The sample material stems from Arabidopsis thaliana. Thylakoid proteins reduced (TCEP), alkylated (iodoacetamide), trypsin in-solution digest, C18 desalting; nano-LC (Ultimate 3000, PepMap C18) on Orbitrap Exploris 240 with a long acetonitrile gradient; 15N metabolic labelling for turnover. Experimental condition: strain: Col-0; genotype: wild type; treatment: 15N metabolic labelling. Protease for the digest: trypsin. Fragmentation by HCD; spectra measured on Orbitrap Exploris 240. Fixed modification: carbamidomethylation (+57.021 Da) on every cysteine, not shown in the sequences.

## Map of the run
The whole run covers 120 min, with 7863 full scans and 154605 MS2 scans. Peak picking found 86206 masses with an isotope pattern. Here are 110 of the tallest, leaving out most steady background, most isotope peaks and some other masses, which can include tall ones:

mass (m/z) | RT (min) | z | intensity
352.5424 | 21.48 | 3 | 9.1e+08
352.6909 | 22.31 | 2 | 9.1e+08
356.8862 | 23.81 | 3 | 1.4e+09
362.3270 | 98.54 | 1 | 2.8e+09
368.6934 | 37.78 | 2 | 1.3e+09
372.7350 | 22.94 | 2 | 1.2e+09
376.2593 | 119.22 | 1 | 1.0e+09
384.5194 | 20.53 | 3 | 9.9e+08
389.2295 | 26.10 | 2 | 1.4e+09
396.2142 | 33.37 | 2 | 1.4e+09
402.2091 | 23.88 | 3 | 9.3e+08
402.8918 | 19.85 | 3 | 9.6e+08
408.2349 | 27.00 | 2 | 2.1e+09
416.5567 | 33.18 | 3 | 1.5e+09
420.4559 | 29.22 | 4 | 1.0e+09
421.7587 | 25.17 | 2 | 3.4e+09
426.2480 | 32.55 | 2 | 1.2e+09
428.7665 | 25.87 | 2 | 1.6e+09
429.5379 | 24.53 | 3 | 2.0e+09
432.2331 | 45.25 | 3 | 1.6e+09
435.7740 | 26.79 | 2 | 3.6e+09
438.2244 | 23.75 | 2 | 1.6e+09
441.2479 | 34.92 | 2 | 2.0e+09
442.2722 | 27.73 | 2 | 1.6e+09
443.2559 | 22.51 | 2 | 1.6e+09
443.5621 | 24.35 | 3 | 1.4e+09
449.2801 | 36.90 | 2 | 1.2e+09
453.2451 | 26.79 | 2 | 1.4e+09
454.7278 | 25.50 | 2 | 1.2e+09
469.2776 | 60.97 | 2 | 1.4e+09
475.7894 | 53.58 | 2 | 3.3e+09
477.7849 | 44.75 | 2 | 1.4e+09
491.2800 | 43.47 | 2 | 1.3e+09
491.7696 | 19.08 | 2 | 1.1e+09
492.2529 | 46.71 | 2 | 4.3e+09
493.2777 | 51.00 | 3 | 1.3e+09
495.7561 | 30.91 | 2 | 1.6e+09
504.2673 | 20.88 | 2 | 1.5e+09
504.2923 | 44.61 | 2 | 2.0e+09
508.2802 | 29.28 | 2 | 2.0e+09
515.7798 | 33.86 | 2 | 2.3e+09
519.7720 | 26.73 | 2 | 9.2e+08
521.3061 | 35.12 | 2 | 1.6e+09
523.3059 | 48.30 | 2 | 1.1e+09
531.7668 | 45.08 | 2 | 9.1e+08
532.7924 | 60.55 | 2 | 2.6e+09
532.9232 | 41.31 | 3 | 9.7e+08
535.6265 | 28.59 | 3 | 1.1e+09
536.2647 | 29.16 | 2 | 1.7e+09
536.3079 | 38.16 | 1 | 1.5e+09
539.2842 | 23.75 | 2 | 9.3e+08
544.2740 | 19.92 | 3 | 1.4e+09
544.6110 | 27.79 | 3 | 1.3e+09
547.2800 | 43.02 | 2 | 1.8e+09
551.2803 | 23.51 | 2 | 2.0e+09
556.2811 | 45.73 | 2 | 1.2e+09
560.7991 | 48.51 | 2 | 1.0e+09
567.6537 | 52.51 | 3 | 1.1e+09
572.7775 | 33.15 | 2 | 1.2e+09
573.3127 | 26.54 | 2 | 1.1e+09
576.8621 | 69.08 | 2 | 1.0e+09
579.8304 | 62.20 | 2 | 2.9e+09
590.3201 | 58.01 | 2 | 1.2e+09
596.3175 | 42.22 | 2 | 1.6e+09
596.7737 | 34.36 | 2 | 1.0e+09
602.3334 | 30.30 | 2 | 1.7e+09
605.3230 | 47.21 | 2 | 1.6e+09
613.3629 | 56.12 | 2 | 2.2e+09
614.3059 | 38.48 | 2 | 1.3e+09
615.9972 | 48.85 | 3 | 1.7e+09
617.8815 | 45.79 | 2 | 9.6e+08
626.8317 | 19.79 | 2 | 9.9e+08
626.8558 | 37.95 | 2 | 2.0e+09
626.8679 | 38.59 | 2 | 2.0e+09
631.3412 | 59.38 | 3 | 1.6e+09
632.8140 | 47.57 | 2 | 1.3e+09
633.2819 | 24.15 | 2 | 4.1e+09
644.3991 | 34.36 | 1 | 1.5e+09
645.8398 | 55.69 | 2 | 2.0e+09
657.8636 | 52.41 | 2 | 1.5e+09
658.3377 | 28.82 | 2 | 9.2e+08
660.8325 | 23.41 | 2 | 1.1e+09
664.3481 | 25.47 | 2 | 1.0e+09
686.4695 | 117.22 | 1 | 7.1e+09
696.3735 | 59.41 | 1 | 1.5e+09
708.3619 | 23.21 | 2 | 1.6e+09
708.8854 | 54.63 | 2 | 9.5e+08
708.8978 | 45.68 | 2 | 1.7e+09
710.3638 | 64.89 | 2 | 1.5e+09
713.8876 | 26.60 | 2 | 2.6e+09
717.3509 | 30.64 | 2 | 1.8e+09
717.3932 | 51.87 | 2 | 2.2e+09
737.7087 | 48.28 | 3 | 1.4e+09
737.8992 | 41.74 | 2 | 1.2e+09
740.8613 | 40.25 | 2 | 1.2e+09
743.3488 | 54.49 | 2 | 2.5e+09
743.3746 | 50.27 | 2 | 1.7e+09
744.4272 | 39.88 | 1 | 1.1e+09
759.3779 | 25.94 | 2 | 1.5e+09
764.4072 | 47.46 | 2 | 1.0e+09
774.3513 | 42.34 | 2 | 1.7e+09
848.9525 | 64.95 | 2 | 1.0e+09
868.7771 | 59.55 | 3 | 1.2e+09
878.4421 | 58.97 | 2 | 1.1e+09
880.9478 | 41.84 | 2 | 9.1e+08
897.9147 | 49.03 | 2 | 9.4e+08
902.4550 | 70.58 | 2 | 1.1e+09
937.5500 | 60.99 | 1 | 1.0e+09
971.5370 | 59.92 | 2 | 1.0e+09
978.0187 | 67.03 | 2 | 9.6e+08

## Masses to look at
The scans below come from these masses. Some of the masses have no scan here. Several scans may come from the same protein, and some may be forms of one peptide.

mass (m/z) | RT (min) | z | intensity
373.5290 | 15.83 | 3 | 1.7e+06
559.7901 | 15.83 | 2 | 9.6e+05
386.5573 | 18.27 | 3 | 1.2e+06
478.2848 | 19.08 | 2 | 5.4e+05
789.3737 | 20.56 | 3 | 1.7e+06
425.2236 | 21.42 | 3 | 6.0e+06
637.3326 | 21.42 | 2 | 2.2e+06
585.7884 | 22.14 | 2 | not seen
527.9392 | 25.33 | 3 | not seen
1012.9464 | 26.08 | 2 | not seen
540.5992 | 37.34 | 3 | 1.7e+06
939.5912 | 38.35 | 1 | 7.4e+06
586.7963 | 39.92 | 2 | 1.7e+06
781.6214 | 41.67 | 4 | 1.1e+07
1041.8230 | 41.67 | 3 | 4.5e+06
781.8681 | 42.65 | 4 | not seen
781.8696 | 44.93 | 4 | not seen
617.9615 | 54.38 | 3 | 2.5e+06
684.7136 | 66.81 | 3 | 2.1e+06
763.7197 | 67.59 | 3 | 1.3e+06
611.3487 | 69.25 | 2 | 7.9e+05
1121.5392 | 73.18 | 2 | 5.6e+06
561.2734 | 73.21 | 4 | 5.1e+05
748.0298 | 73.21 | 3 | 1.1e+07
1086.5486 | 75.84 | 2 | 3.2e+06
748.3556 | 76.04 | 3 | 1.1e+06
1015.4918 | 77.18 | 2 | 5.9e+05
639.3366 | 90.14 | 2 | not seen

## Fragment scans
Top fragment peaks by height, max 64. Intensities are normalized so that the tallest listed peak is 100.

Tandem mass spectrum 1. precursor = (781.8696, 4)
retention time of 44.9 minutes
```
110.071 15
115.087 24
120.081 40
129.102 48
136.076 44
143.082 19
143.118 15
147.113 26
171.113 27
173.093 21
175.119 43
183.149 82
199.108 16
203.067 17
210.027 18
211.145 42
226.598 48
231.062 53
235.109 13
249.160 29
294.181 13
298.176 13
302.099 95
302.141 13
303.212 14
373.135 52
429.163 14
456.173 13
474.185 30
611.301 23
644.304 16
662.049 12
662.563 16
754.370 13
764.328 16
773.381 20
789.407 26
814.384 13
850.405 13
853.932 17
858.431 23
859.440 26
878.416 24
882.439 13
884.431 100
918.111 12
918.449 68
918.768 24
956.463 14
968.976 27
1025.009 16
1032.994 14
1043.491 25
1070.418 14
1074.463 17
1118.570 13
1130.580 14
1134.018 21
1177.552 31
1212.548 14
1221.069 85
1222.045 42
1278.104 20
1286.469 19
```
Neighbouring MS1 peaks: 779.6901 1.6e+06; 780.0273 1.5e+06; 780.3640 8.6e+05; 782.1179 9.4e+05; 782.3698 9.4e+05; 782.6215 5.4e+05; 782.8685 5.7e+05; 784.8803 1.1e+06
Proposed peptides:
  DDAATPLSSSDQTQ(deam)ETETKEVEDTIEKR, probability 0.98
Protein: hypothetical protein (AXX17_At1g48980, A0A178W6Q7)
Matched peaks:
mz,ion
115.087,internal-AA-CO
143.082,internal-AA
171.113,internal-TP-CO
173.093,internal-AT
175.119,y1
183.149,internal-PL-CO
199.108,internal-TP
203.067,a2
211.145,internal-PL
231.062,b2
298.176,internal-PLS
302.099,b3
303.212,y2
373.135,b4
456.173,b5-H2O
474.185,b5
789.407,y13^2
814.384,y21^3
853.932,y14^2
884.431,y23^3
918.111,y24^3
918.449,y15^2
968.976,y16^2
1032.994,y17^2
1118.570,y9
1134.018,y19^2
1177.552,y20^2
1212.548,y21-NH3^2
1221.069,y21^2

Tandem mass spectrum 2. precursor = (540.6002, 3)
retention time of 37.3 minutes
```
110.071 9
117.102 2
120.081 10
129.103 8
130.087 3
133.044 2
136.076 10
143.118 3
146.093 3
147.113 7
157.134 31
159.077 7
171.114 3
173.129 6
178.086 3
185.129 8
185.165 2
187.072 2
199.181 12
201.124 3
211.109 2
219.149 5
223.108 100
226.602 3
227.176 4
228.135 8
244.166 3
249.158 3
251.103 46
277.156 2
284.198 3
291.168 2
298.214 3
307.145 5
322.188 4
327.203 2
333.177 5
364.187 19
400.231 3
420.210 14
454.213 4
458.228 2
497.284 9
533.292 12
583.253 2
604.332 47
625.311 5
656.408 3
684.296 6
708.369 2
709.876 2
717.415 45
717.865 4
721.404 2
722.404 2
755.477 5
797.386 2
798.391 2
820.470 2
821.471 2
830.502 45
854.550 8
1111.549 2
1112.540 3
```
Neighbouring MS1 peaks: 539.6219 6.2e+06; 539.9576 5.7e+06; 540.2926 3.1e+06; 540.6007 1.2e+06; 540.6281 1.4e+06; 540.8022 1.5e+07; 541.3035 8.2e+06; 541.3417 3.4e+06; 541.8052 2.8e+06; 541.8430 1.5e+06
Proposed peptides:
  DAGEYLHTVTLESGK, probability 0.50
Protein: Ribonuclease TUDOR 2 (TSN2, Q9FLT0), if the peptide is right
Matched peaks:
mz,ion
110.071,imm. H
129.103,y1-H2O
130.087,y1-NH3
136.076,imm. Y
147.113,y1
159.077,a2
187.072,b2
291.168,y3
420.210,y4
533.292,y5
708.369,y13-H2O^2
Likely interfering peptide: SYLIAISGEK, 2+, precursor 540.80. Ions: b2 251.103, y3 333.177, b3 364.187, y6 604.332, y7 717.415, y8 830.502

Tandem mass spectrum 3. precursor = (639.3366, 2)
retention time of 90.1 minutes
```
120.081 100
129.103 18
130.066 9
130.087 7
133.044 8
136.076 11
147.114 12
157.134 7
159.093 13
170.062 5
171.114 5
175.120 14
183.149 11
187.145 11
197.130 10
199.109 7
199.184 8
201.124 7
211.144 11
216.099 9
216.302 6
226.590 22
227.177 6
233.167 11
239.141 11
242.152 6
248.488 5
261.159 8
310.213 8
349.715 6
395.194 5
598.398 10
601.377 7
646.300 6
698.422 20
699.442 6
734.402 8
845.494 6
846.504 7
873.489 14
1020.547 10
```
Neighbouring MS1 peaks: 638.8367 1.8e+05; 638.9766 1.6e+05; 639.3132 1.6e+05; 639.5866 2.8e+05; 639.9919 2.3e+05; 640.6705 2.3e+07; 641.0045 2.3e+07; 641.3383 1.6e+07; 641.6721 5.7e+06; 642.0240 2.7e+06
Proposed peptides: not identified

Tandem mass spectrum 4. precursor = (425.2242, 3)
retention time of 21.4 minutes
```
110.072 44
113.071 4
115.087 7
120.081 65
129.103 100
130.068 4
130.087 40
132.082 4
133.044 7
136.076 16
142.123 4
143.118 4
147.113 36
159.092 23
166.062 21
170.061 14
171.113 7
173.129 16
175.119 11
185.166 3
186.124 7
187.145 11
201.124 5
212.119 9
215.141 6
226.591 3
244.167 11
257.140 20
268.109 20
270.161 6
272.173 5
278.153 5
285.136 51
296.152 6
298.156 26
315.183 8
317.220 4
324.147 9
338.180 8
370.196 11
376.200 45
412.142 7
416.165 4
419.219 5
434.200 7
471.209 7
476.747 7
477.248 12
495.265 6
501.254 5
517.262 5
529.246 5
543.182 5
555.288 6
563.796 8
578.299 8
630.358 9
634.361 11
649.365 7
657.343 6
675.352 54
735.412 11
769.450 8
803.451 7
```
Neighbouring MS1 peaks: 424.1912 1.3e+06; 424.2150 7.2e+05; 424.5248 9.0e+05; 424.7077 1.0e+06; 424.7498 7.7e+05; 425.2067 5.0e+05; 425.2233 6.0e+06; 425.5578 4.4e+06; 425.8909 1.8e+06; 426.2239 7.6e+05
Proposed peptides:
  FHWKPTCGIK, probability 0.99
Protein: Catalase-3 (CAT3, Q42547) (or a close relative)
Matched peaks:
mz,ion
110.072,imm. H
120.081,imm. F
129.103,y1-H2O
130.087,y1-NH3
133.044,imm. C(cam)
143.118,internal-GI-CO
147.113,y1
159.092,imm. W
171.113,internal-GI
257.140,a2
285.136,b2
296.152,internal-HW-CO
315.183,internal-WK
317.220,y3
324.147,internal-HW
338.180,y6^2
376.200,y9^3
416.165,internal-PTCG
419.219,prec-H2O^3
471.209,b3
477.248,y4
495.265,y8^2
529.246,internal-PTCGI
555.288,y9-NH3^2
563.796,y9^2
578.299,y5
657.343,y6-H2O
675.352,y6
803.451,y7

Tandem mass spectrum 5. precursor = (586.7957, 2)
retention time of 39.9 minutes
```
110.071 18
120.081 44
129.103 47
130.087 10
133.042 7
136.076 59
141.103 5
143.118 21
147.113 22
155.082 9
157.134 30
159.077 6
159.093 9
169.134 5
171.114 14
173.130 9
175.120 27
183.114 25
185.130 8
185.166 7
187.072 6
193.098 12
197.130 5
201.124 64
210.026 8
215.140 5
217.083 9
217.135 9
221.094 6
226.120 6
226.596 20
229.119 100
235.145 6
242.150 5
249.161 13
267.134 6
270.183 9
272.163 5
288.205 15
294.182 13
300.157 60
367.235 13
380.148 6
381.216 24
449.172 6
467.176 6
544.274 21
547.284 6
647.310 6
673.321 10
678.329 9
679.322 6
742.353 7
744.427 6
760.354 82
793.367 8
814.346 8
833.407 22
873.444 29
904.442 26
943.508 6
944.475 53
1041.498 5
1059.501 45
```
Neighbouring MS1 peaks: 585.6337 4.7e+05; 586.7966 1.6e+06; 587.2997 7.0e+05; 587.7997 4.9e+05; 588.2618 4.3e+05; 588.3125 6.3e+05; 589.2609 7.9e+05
Proposed peptides:
  IDAISEYSFK, probability 0.99
Protein: Pentatricopeptide repeat-containing protein At3g04760, chloroplastic (At3g04760, Q9SR00)
Matched peaks:
mz,ion
120.081,imm. F
129.103,y1-H2O
130.087,y1-NH3
136.076,imm. Y
147.113,y1
157.134,internal-AI-CO
159.077,internal-DA-CO
185.130,internal-AI
187.072,internal-DA
201.124,a2
217.083,internal-SE
229.119,b2
272.163,a3
294.182,y2
300.157,b3
380.148,internal-SEY
381.216,y3
467.176,internal-SEYS
544.274,y4
673.321,y5
760.354,y6
873.444,y7
944.475,y8
1041.498,y9-H2O
1059.501,y9

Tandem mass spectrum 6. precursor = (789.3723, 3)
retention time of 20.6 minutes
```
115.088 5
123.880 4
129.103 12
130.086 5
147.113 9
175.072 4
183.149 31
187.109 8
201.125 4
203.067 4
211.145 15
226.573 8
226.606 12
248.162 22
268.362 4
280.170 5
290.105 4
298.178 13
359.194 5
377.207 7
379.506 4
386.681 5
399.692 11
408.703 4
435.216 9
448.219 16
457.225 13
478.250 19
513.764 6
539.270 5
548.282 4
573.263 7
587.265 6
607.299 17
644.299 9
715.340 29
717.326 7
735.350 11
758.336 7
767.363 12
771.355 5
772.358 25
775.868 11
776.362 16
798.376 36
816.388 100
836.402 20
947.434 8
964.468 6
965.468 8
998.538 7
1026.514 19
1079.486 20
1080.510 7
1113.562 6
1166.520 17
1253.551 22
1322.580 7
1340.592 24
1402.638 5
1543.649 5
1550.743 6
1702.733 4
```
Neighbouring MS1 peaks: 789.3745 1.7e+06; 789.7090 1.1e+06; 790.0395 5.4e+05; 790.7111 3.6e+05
Proposed peptides:
  VSRDDAATPLSSSDQTQETETK, probability 0.99
Protein: hypothetical protein (AXX17_At1g48980, A0A178W6Q7)
Matched peaks:
mz,ion
129.103,y1-H2O
130.086,y1-NH3
147.113,y1
175.072,internal-SS
183.149,internal-PL-CO
187.109,b2
201.125,internal-LS
203.067,internal-SD
211.145,internal-PL
248.162,y2
298.178,internal-PLS
359.194,y3-H2O
377.207,y3
399.692,b8-H2O^2
408.703,b8^2
448.219,b9-H2O^2
457.225,b9^2
478.250,y4
513.764,b10^2
548.282,b11-H2O^2
573.263,b5
607.299,y5
644.299,b6
715.340,b7
735.350,y6
767.363,y14-NH3^2
775.868,y14^2
798.376,b8-H2O
816.388,b8
836.402,y7
947.434,y8-NH3
964.468,y8
1026.514,b10
1079.486,y9
1113.562,b11
1166.520,y10
1253.551,y11
1322.580,y12-H2O
1340.592,y12
1402.638,b14
1550.743,y14

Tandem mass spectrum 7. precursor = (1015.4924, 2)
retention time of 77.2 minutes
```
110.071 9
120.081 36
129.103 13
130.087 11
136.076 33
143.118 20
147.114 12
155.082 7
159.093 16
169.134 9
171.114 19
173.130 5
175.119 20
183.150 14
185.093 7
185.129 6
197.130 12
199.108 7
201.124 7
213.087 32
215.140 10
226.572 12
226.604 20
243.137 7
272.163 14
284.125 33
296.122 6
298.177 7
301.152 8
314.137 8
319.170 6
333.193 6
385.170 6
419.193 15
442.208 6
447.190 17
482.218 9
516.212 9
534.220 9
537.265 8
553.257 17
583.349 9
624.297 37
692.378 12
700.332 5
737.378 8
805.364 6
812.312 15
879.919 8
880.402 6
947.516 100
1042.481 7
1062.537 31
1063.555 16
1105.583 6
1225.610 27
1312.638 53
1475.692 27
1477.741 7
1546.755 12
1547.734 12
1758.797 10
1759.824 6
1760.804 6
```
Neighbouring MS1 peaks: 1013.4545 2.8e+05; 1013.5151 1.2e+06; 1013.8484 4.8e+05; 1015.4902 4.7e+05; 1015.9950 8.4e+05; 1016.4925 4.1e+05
Proposed peptides:
  GLTPDAYSYDPLIAAFCR, probability 0.99
Protein: Pentatricopeptide repeat-containing protein At3g04760, chloroplastic (At3g04760, Q9SR00)
Matched peaks:
mz,ion
120.081,imm. F
136.076,imm. Y
143.118,a2
171.114,b2
175.119,y1
185.093,internal-PD-CO
185.129,internal-IA
197.130,internal-LT-H2O
199.108,internal-TP
213.087,internal-PD
215.140,internal-LT
272.163,b3
284.125,internal-PDA
296.122,internal-TPD-H2O
314.137,internal-TPD
385.170,internal-TPDA
447.190,internal-PDAY
482.218,y3
534.220,internal-PDAYS
537.265,b6-H2O
553.257,y4
624.297,y5
700.332,b7-H2O
737.378,y6
805.364,b8
879.919,y15^2
947.516,y8
1062.537,y9
1225.610,y10
1312.638,y11
1475.692,y12
1477.741,b14
1546.755,y13
1758.797,y15

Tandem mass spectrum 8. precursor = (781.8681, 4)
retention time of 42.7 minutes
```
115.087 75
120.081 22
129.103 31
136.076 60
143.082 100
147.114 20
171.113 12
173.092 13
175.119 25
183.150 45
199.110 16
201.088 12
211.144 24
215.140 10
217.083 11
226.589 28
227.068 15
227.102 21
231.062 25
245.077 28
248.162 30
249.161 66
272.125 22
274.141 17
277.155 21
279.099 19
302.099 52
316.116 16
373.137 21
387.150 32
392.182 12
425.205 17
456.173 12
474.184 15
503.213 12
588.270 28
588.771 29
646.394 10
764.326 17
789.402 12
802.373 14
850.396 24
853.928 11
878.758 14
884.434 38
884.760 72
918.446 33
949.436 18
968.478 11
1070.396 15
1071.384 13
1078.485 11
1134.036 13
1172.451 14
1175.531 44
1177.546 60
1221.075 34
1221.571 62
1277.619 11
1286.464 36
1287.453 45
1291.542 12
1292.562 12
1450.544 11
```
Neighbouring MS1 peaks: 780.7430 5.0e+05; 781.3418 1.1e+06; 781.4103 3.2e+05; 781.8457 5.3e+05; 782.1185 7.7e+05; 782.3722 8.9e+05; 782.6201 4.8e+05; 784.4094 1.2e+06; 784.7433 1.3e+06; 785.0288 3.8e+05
Same precursor as scan 1, but 2 min earlier. Recurring here: that scan's y1, y13^2, y14^2, y15^2, y19^2, y20^2, y21^2 and y23^3.
Proposed peptides:
  DDAATPLSSSDQTQ(deam)ETETKEVEDTIEKR, probability 0.50
  DDAATPLSSSDQ(deam)TQETETKEVEDTIEKR, probability 0.35
Localization is not certain.
Protein: hypothetical protein (AXX17_At1g48980, A0A178W6Q7)
Matched peaks (first sequence):
mz,ion
175.119,y1
231.062,b2
302.099,b3
373.137,b4
456.173,b5-H2O
474.184,b5
646.394,y5
789.402,y13^2
853.928,y14^2
884.434,y23^3
918.446,y15^2
1134.036,y19^2
1177.546,y20^2
1221.075,y21^2
1221.571,y21^2 isotope
1277.619,y22^2

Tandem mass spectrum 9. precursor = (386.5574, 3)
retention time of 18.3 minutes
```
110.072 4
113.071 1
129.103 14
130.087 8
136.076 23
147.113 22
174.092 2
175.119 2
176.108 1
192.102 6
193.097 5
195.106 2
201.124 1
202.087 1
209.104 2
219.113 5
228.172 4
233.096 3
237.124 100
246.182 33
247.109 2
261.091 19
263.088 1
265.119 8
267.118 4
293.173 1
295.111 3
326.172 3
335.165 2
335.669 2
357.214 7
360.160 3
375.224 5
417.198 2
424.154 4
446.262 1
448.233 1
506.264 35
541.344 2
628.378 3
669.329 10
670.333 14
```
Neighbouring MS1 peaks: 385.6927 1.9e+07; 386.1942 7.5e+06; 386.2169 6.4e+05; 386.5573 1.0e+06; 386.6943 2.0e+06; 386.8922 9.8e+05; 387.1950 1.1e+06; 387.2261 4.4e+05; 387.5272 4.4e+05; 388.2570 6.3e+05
Proposed peptides:
  HAAHLSGVPLR, probability 0.80
  ILGRDLDEVK, probability 0.10
Another sequence also explains some of the peaks.
Protein: Exocyst complex component SEC15B (SEC15B, F4JHH5), if the peptide is right
Matched peaks (first sequence):
mz,ion
110.072,imm. H
175.119,y1
209.104,b2
417.198,b4
541.344,y5
628.378,y6

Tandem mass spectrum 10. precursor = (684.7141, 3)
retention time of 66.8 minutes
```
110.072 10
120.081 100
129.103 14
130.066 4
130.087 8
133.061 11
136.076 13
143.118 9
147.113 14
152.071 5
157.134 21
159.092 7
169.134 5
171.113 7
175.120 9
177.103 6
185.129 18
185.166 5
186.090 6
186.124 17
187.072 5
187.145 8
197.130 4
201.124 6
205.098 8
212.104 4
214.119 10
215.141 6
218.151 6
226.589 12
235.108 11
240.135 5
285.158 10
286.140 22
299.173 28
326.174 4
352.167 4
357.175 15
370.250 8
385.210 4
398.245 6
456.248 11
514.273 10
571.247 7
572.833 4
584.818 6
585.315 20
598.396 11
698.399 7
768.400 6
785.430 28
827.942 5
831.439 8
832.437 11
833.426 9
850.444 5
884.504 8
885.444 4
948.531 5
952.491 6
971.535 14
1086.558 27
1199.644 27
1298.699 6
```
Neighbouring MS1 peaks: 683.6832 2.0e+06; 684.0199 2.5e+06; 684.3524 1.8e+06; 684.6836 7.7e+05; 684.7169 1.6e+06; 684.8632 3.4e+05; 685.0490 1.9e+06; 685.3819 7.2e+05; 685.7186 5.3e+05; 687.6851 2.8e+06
Proposed peptides:
  LANVAVDAVIDSVSIATTHR, probability 0.99
Protein: Iron-sulfur cluster assembly SufBD family protein ABCI8, chloroplastic (ABCI8, Q9ZS97)
Matched peaks:
mz,ion
110.072,imm. H
157.134,a2
175.120,y1
185.129,b2
285.158,internal-ANV
286.140,internal-AVD
299.173,b3
357.175,internal-AVDA
385.210,internal-VAVD
398.245,b4
514.273,y4
585.315,y5
698.399,y6
768.400,y7-NH3
785.430,y7
827.942,y16^2
884.504,y8
971.535,y9
1086.558,y10
1199.644,y11
1298.699,y12

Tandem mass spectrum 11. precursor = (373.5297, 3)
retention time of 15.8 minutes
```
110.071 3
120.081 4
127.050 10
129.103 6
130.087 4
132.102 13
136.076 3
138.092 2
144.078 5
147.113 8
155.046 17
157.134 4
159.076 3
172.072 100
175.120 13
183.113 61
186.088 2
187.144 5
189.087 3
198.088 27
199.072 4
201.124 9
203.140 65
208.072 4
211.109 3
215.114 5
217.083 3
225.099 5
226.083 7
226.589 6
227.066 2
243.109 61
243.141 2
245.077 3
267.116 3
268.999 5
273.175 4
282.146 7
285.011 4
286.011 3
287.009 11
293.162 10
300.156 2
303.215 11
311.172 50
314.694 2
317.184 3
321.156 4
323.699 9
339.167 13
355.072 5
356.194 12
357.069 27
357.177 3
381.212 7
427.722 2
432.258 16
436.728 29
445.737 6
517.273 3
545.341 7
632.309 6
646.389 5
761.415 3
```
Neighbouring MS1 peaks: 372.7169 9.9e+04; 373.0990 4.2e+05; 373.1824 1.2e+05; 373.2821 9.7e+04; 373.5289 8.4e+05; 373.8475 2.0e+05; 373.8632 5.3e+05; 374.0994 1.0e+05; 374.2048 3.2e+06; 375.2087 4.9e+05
Proposed peptides:
  EVEDTIEKR, probability 0.99
Protein: hypothetical protein (AXX17_At1g48980, A0A178W6Q7)
Matched peaks:
mz,ion
175.120,y1
201.124,a2
211.109,b2-H2O
273.175,y4^2
303.215,y2
314.694,y5-H2O^2
323.699,y5^2
381.212,y6^2
432.258,y3
436.728,y7-H2O^2
445.737,y7^2
545.341,y4
646.389,y5
761.415,y6

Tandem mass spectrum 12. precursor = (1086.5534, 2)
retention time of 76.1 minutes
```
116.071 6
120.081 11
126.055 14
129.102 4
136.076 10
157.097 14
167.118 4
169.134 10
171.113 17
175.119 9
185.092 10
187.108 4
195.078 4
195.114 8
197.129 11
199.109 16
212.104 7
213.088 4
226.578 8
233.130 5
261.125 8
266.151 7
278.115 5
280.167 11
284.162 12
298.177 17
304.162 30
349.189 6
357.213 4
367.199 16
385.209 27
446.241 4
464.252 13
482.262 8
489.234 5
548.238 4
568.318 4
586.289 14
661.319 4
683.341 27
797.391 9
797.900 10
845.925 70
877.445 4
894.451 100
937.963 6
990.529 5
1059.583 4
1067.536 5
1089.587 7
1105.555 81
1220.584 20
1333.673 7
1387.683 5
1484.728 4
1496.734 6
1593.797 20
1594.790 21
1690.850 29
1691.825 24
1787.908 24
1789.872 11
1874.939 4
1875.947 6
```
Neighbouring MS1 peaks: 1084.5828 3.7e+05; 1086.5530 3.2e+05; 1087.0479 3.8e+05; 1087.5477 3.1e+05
Proposed peptides:
  TPVSPPPYIDPYALLEDER, probability 0.99
Protein: F2J10.10 protein (At1g50020, Q9LPM3)
Matched peaks:
mz,ion
136.076,imm. Y
157.097,internal-SP-CO
167.118,internal-PP-CO
169.134,internal-PV-CO
171.113,a2
175.119,y1
185.092,internal-SP
187.108,internal-VS
195.114,internal-PP
197.129,internal-PV
199.109,b2
213.088,internal-DP
233.130,internal-PY-CO
261.125,internal-PY
266.151,internal-PVS-H2O
280.167,b3-H2O
284.162,internal-PVS
298.177,b3
304.162,y2
357.213,a4
367.199,b4-H2O
385.209,b4
464.252,b5-H2O
482.262,b5
489.234,internal-PYID
548.238,y4
568.318,internal-PPPYI
586.289,internal-PPYID
661.319,y5
683.341,internal-PPPYID
797.391,y13^2
845.925,y14^2
894.451,y15^2
937.963,y16^2
1067.536,b10
1105.555,y9
1220.584,y10
1333.673,y11
1496.734,y12
1593.797,y13
1594.790,y13 isotope
1690.850,y14
1787.908,y15
1874.939,y16
1875.947,y16 isotope

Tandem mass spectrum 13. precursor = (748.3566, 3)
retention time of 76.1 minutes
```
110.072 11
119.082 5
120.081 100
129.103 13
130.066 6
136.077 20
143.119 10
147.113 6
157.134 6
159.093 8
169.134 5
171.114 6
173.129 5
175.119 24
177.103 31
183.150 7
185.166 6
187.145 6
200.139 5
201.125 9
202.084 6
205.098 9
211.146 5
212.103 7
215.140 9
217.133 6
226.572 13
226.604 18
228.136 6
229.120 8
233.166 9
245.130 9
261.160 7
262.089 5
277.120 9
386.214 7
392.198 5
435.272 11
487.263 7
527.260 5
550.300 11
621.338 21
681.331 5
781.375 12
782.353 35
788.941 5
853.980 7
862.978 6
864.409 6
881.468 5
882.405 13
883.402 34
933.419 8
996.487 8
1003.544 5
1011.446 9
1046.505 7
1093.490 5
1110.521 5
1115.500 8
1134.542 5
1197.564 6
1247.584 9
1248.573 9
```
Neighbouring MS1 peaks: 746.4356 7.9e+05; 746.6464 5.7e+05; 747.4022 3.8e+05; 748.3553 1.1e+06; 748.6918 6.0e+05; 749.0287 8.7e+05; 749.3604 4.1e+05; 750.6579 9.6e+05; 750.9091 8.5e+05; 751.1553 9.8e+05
Proposed peptides:
  GFFEVTHDISN(deam)LTCADFLR, probability 0.50
Protein: Catalase-3 (CAT3, Q42547) (or a close relative), if the peptide is right
Matched peaks:
mz,ion
110.072,imm. H
120.081,imm. F
173.129,internal-VT-CO
175.119,y1
177.103,a2
187.145,internal-LT-CO
201.125,internal-VT
205.098,b2
215.140,internal-LT
229.120,internal-EV
233.166,internal-FL-CO
261.160,internal-FL
262.089,internal-TC
277.120,internal-FE
435.272,y3
550.300,y4
621.338,y5
681.331,b6
781.375,y6
864.409,y7-H2O
882.405,y7
933.419,b8
1046.505,b9
1093.490,y9-NH3
1110.521,y9
1115.500,b10-H2O
1197.564,y10
1248.573,b11

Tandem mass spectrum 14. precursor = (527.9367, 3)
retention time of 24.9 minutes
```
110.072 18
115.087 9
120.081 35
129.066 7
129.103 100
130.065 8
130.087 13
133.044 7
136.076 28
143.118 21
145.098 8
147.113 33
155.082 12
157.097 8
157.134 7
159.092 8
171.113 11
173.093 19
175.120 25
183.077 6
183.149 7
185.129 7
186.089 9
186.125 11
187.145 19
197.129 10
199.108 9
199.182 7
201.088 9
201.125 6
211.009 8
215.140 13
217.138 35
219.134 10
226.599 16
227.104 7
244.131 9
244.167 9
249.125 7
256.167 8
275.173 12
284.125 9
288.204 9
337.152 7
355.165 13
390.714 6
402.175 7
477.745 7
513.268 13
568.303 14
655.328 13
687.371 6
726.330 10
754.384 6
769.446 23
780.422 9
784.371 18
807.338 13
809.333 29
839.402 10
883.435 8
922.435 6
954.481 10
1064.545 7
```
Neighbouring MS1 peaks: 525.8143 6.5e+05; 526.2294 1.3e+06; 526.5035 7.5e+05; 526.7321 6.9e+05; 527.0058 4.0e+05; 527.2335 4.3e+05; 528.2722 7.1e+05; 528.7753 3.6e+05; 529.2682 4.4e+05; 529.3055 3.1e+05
Proposed peptides:
  EATAALAAVESQQHR, probability 0.99
Protein: SH3 domain-containing protein 3 (SH3P3, Q8L7W0)
Matched peaks:
mz,ion
110.072,imm. H
173.093,a2
175.120,y1
183.077,b2-H2O
201.088,b2
244.131,internal-ATA
256.167,internal-AAL
284.125,b3-H2O
355.165,b4-H2O
477.745,y8^2
513.268,y9^2
568.303,y4
655.328,y5
780.422,b9-H2O
784.371,y6
883.435,y7
954.481,y8

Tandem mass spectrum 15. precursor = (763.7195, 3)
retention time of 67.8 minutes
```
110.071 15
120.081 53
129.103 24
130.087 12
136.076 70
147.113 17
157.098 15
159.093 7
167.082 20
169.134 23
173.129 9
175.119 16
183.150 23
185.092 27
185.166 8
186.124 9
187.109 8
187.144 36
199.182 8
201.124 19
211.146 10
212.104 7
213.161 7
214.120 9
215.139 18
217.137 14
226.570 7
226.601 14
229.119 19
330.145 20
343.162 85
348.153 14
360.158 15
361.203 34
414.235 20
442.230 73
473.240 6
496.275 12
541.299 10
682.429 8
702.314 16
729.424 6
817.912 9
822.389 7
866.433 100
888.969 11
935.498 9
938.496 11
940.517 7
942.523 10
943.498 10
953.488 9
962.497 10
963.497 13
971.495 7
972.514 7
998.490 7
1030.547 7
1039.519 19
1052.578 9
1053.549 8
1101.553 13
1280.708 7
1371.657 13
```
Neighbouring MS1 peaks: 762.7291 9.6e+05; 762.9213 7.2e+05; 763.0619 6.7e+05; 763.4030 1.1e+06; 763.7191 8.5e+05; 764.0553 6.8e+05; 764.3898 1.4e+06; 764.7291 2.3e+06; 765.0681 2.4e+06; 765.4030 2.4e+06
Proposed peptides:
  PSYPIPPGFQFDKLPEDWR, probability 0.90
Protein: hypothetical protein (AXX17_At1g48980, A0A178W6Q7)
Matched peaks:
mz,ion
120.081,imm. F
136.076,imm. Y
157.098,a2
159.093,imm. W
167.082,b2-H2O
175.119,y1
185.092,b2
330.145,b3-H2O
348.153,b3
361.203,y2
702.314,y5
817.912,y13^2
866.433,y14^2
938.496,b9-H2O
943.498,y7
962.497,y16-H2O^2
971.495,y16^2

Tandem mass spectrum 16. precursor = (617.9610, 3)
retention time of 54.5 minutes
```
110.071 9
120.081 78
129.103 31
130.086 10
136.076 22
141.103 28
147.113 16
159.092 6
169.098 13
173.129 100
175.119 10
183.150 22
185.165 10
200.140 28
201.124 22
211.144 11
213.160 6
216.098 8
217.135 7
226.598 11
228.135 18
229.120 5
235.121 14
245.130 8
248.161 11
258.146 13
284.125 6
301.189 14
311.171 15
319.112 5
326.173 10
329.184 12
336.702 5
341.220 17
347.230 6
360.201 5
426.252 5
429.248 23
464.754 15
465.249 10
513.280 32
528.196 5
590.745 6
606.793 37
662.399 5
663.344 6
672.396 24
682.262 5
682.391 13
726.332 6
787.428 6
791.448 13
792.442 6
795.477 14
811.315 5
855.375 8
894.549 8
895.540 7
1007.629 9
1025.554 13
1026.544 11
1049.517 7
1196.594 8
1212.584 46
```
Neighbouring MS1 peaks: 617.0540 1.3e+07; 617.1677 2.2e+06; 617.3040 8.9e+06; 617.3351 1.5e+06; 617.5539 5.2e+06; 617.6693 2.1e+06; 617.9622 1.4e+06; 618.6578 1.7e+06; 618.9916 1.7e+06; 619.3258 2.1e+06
Proposed peptides:
  PADEDKFDFDPLDVTK, probability 0.99
Protein: Catalase-3 (CAT3, Q42547) (or a close relative)
Matched peaks:
mz,ion
120.081,imm. F
129.103,y1-H2O
130.086,y1-NH3
141.103,a2
147.113,y1
169.098,b2
248.161,y2
284.125,b3
326.173,internal-DPL
336.702,y6^2
347.230,y3
528.196,b5
590.745,b10^2
672.396,y6
787.428,y7
1049.517,y9
1196.594,y10

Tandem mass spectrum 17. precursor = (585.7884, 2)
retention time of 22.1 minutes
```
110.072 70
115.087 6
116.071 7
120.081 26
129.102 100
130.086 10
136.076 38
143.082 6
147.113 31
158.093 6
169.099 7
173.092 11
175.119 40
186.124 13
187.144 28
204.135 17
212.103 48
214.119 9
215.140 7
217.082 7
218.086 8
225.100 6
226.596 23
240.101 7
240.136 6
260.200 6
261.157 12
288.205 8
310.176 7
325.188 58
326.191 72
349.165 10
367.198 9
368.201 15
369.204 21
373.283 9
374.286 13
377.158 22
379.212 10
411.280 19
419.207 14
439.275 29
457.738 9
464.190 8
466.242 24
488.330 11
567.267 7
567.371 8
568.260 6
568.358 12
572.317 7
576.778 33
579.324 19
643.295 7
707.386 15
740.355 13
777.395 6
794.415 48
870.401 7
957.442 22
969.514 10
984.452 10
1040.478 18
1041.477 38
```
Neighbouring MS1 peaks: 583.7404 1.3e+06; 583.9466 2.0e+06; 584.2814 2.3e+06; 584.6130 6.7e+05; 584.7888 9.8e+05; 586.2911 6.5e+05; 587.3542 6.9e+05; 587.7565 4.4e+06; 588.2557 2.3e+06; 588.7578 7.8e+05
Proposed peptides:
  (pyro)-QQHSQSLGFR, probability 0.99
Protein: Pentatricopeptide repeat-containing protein At3g04760, chloroplastic (At3g04760, Q9SR00)
Matched peaks:
mz,ion
110.072,imm. H
120.081,imm. F
158.093,y1-NH3
175.119,y1
212.103,a2
240.101,b2
349.165,a3
377.158,b3
379.212,y3
464.190,b4
466.242,y8^2
576.778,prec-H2O^2
579.324,y5
707.386,y6
777.395,y7-NH3
794.415,y7

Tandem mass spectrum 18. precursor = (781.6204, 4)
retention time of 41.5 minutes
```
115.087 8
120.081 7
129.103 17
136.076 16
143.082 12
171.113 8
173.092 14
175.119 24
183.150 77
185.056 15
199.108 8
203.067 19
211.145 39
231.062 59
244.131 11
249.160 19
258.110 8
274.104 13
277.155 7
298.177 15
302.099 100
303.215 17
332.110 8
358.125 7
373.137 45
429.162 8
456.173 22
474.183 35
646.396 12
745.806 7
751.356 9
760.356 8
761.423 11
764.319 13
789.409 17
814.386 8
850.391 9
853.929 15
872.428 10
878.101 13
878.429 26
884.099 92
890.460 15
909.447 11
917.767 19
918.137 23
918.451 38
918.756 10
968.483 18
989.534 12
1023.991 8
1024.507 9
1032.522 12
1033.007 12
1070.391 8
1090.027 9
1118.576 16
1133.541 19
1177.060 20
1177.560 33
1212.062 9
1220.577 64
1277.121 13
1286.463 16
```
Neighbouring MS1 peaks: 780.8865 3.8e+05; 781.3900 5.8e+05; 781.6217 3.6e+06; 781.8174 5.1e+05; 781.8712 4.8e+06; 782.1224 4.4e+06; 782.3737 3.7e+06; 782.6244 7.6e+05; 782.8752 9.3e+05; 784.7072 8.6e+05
Compared with scan 1, the neutral mass is about 1.00 Da lighter. Recurring here: scan 1's b3, b4, b5, y1, y2, y9, y13^2 and y14^2. Shifted by that mass, divided by the ion's charge: that scan's y16^2 to 968.483, y19^2 to 1133.541, y20^2 to 1177.060, y21^2 to 1220.577, y23^3 to 884.099.
Proposed peptides:
  DDAATPLSSSDQTQETETKEVEDTIEKR, probability 0.99
Protein: hypothetical protein (AXX17_At1g48980, A0A178W6Q7)
Matched peaks:
mz,ion
115.087,internal-AA-CO
143.082,internal-AA
171.113,internal-TP-CO
173.092,internal-AT
175.119,y1
183.150,internal-PL-CO
199.108,internal-TP
203.067,a2
211.145,internal-PL
231.062,b2
244.131,internal-AAT
258.110,internal-QE
274.104,a3
298.177,internal-PLS
302.099,b3
303.215,y2
373.137,b4
456.173,b5-H2O
474.183,b5
646.396,y5
761.423,y6
789.409,y13^2
853.929,y14^2
884.099,y23^3
890.460,y7
909.447,y15-NH3^2
968.483,y16^2
989.534,y8
1023.991,y17-NH3^2
1032.522,y17^2
1090.027,y18^2
1118.576,y9
1133.541,y19^2
1177.060,y20^2
1177.560,y20^2 isotope
1212.062,y21-NH3^2
1220.577,y21^2
1277.121,y22^2

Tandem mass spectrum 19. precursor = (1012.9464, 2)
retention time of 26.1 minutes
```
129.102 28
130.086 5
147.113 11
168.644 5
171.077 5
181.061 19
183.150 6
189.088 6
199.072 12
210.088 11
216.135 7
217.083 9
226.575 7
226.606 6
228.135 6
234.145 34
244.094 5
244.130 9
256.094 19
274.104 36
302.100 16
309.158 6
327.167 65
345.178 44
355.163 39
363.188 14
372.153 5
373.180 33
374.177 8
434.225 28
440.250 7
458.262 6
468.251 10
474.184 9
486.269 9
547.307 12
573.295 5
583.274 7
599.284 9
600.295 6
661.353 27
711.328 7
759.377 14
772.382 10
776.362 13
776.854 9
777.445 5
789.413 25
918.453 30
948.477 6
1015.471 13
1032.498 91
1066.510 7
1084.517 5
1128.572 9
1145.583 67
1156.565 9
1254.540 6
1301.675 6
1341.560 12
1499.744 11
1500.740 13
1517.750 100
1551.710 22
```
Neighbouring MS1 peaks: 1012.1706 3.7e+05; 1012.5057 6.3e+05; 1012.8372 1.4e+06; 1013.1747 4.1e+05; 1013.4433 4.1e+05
Proposed peptides:
  DDAATPLSSSDQTQ(deam)ETETK, probability 0.40
  DDAATPLSSSDQ(deam)TQETETK, probability 0.30
Localization is not certain.
Protein: hypothetical protein (AXX17_At1g48980, A0A178W6Q7), if the peptide is right
Matched peaks (first sequence):
mz,ion
129.102,y1-H2O
130.086,y1-NH3
147.113,y1
274.104,a3
302.100,b3
474.184,b5
776.362,y14^2
1254.540,y11
1341.560,y12
1551.710,y14

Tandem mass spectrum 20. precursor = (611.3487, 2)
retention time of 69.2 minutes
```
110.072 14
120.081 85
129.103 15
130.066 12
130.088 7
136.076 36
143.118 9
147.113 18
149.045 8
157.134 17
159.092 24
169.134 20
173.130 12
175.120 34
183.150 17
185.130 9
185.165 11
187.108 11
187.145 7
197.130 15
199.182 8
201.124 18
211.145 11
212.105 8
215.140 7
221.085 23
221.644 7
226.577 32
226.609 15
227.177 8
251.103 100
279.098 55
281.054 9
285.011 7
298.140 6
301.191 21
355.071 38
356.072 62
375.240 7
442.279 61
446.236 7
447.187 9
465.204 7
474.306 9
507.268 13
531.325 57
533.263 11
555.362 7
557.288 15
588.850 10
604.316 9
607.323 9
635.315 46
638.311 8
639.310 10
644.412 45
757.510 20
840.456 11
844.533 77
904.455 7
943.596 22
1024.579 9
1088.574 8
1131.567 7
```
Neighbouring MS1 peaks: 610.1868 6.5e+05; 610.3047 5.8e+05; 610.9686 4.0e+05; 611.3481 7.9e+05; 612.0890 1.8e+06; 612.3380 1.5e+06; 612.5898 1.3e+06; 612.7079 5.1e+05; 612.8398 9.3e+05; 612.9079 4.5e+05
Proposed peptides:
  DYVSLLGVSLR, probability 0.99
Protein: Exocyst complex component SEC15B (SEC15B, F4JHH5)
Matched peaks:
mz,ion
136.076,imm. Y
175.120,y1
251.103,a2
279.098,b2
375.240,y3
447.187,b4-H2O
465.204,b4
474.306,y4
531.325,y5
644.412,y6
844.533,y8
943.596,y9

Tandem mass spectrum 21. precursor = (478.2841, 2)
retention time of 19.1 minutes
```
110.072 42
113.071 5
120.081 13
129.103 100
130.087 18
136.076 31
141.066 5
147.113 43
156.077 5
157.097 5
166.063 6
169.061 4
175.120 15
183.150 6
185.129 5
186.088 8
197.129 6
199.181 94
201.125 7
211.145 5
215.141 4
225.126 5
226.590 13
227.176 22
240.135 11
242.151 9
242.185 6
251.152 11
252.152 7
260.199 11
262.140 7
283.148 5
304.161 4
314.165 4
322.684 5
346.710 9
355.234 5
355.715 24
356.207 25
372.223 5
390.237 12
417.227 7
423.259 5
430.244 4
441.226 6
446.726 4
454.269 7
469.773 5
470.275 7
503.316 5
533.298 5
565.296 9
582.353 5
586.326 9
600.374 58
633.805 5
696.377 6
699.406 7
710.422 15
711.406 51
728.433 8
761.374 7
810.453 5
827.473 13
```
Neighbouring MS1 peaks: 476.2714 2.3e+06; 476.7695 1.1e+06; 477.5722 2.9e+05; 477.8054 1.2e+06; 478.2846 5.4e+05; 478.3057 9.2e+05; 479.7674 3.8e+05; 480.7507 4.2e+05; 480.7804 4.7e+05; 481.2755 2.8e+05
Proposed peptides:
  KQIYYLK, probability 0.99
Protein: Eukaryotic translation initiation factor 3 subunit A (TIF3A1, Q9LD55)
Matched peaks:
mz,ion
129.103,y1-H2O
130.087,y1-NH3
136.076,imm. Y
147.113,y1
240.135,b2-NH3
242.185,y2-H2O
260.199,y2
423.259,y3
469.773,prec-NH3^2
533.298,b4
586.326,y4
696.377,b5
699.406,y5
810.453,y6-NH3
827.473,y6

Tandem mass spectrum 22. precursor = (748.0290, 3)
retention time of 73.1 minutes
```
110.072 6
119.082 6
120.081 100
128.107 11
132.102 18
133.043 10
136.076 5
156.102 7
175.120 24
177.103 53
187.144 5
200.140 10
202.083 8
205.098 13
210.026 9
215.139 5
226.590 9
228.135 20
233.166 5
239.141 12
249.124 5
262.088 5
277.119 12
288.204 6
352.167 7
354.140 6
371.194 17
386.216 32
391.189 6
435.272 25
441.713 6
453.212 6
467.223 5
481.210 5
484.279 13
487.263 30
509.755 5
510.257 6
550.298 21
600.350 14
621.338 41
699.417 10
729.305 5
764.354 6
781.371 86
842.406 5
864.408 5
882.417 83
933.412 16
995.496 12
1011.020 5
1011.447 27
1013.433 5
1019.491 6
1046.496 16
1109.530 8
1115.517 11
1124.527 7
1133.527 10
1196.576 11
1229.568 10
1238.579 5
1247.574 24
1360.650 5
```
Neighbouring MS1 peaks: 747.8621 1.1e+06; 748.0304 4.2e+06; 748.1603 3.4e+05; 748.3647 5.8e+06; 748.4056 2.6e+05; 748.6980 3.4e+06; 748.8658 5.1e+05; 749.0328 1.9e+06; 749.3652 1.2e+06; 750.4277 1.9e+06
Proposed peptides:
  GFFEVTHDISNLTCADFLR, probability 0.99
Protein: Catalase-3 (CAT3, Q42547) (or a close relative)
Matched peaks:
mz,ion
110.072,imm. H
120.081,imm. F
133.043,imm. C(cam)
175.120,y1
177.103,a2
187.144,internal-LT-CO
200.140,internal-NL-CO
202.083,internal-SN
205.098,b2
215.139,internal-LT
228.135,internal-NL
249.124,internal-FE-CO
262.088,internal-TC
277.119,internal-FE
288.204,y2
352.167,b3
354.140,internal-THD
391.189,y6^2
435.272,y3
441.713,y7^2
453.212,a4
467.223,internal-EVTH
481.210,b4
550.298,y4
621.338,y5
781.371,y6
864.408,y7-H2O
882.417,y7
933.412,b8
995.496,y8
1019.491,y17^2
1046.496,b9
1115.517,b10-H2O
1133.527,b10
1196.576,y10
1229.568,b11-H2O
1247.574,b11
1360.650,b12

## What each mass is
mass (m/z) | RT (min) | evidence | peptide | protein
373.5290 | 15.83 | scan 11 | EVEDTIEKR | hypothetical protein (A0A178W6Q7)
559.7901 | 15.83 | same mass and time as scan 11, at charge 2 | EVEDTIEKR | hypothetical protein (A0A178W6Q7)
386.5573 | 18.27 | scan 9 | HAAHLSGVPLR (uncertain) | SEC15B, if the peptide is right
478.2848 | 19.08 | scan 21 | KQIYYLK | TIF3A1
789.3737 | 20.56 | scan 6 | VSRDDAATPLSSSDQTQETETK | hypothetical protein (A0A178W6Q7)
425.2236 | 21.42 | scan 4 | FHWKPTCGIK | CAT3 (or a close relative)
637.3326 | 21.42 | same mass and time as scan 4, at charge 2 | FHWKPTCGIK | CAT3 (or a close relative)
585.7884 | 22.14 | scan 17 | (pyro)-QQHSQSLGFR | At3g04760
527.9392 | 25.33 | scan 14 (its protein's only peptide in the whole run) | EATAALAAVESQQHR | SH3P3 (rests on one peptide)
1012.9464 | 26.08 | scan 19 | DDAATPLSSSDQTQ(deam)ETETK (only a guess) | hypothetical protein (A0A178W6Q7), if the peptide is right
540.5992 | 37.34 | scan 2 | DAGEYLHTVTLESGK (uncertain) | TSN2, if the peptide is right
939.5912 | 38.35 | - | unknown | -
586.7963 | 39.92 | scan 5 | IDAISEYSFK | At3g04760
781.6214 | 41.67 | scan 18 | DDAATPLSSSDQTQETETKEVEDTIEKR | hypothetical protein (A0A178W6Q7)
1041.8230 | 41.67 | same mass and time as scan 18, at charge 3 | DDAATPLSSSDQTQETETKEVEDTIEKR | hypothetical protein (A0A178W6Q7)
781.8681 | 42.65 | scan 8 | DDAATPLSSSDQTQ(deam)ETETKEVEDTIEKR (site uncertain) | hypothetical protein (A0A178W6Q7)
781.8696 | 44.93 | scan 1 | DDAATPLSSSDQTQ(deam)ETETKEVEDTIEKR | hypothetical protein (A0A178W6Q7)
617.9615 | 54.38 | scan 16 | PADEDKFDFDPLDVTK | CAT3 (or a close relative)
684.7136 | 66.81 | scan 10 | LANVAVDAVIDSVSIATTHR | ABCI8
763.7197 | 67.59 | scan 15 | PSYPIPPGFQFDKLPEDWR | hypothetical protein (A0A178W6Q7)
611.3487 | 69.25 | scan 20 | DYVSLLGVSLR | SEC15B
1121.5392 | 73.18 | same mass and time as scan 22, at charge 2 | GFFEVTHDISNLTCADFLR | CAT3 (or a close relative)
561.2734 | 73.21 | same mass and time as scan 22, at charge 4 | GFFEVTHDISNLTCADFLR | CAT3 (or a close relative)
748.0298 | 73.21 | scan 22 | GFFEVTHDISNLTCADFLR | CAT3 (or a close relative)
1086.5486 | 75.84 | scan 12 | TPVSPPPYIDPYALLEDER | F2J10.10 protein (Q9LPM3)
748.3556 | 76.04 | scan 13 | GFFEVTHDISN(deam)LTCADFLR (uncertain) | CAT3 (or a close relative), if the peptide is right
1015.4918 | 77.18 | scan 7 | GLTPDAYSYDPLIAAFCR | At3g04760
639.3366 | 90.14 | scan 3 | unknown | -

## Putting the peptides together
- Scans 1, 6, 8, 11, 15 and 18: 4 peptides of hypothetical protein (AXX17_At1g48980, A0A178W6Q7). These scans cover residues 56-86 and 116-134 of its 195 residues. Scan 19 may belong here too.
- Scans 4, 16 and 22: 3 peptides of Catalase-3 (CAT3, Q42547). These scans cover residues 73-91, 224-233 and 276-291 of its 492 residues. Each could also come from a close relative. Scan 13 may belong here too.
- Scans 5, 7 and 17: 3 peptides of Pentatricopeptide repeat-containing protein At3g04760, chloroplastic (At3g04760, Q9SR00). These scans cover residues 79-88, 363-380 and 572-581 of its 602 residues.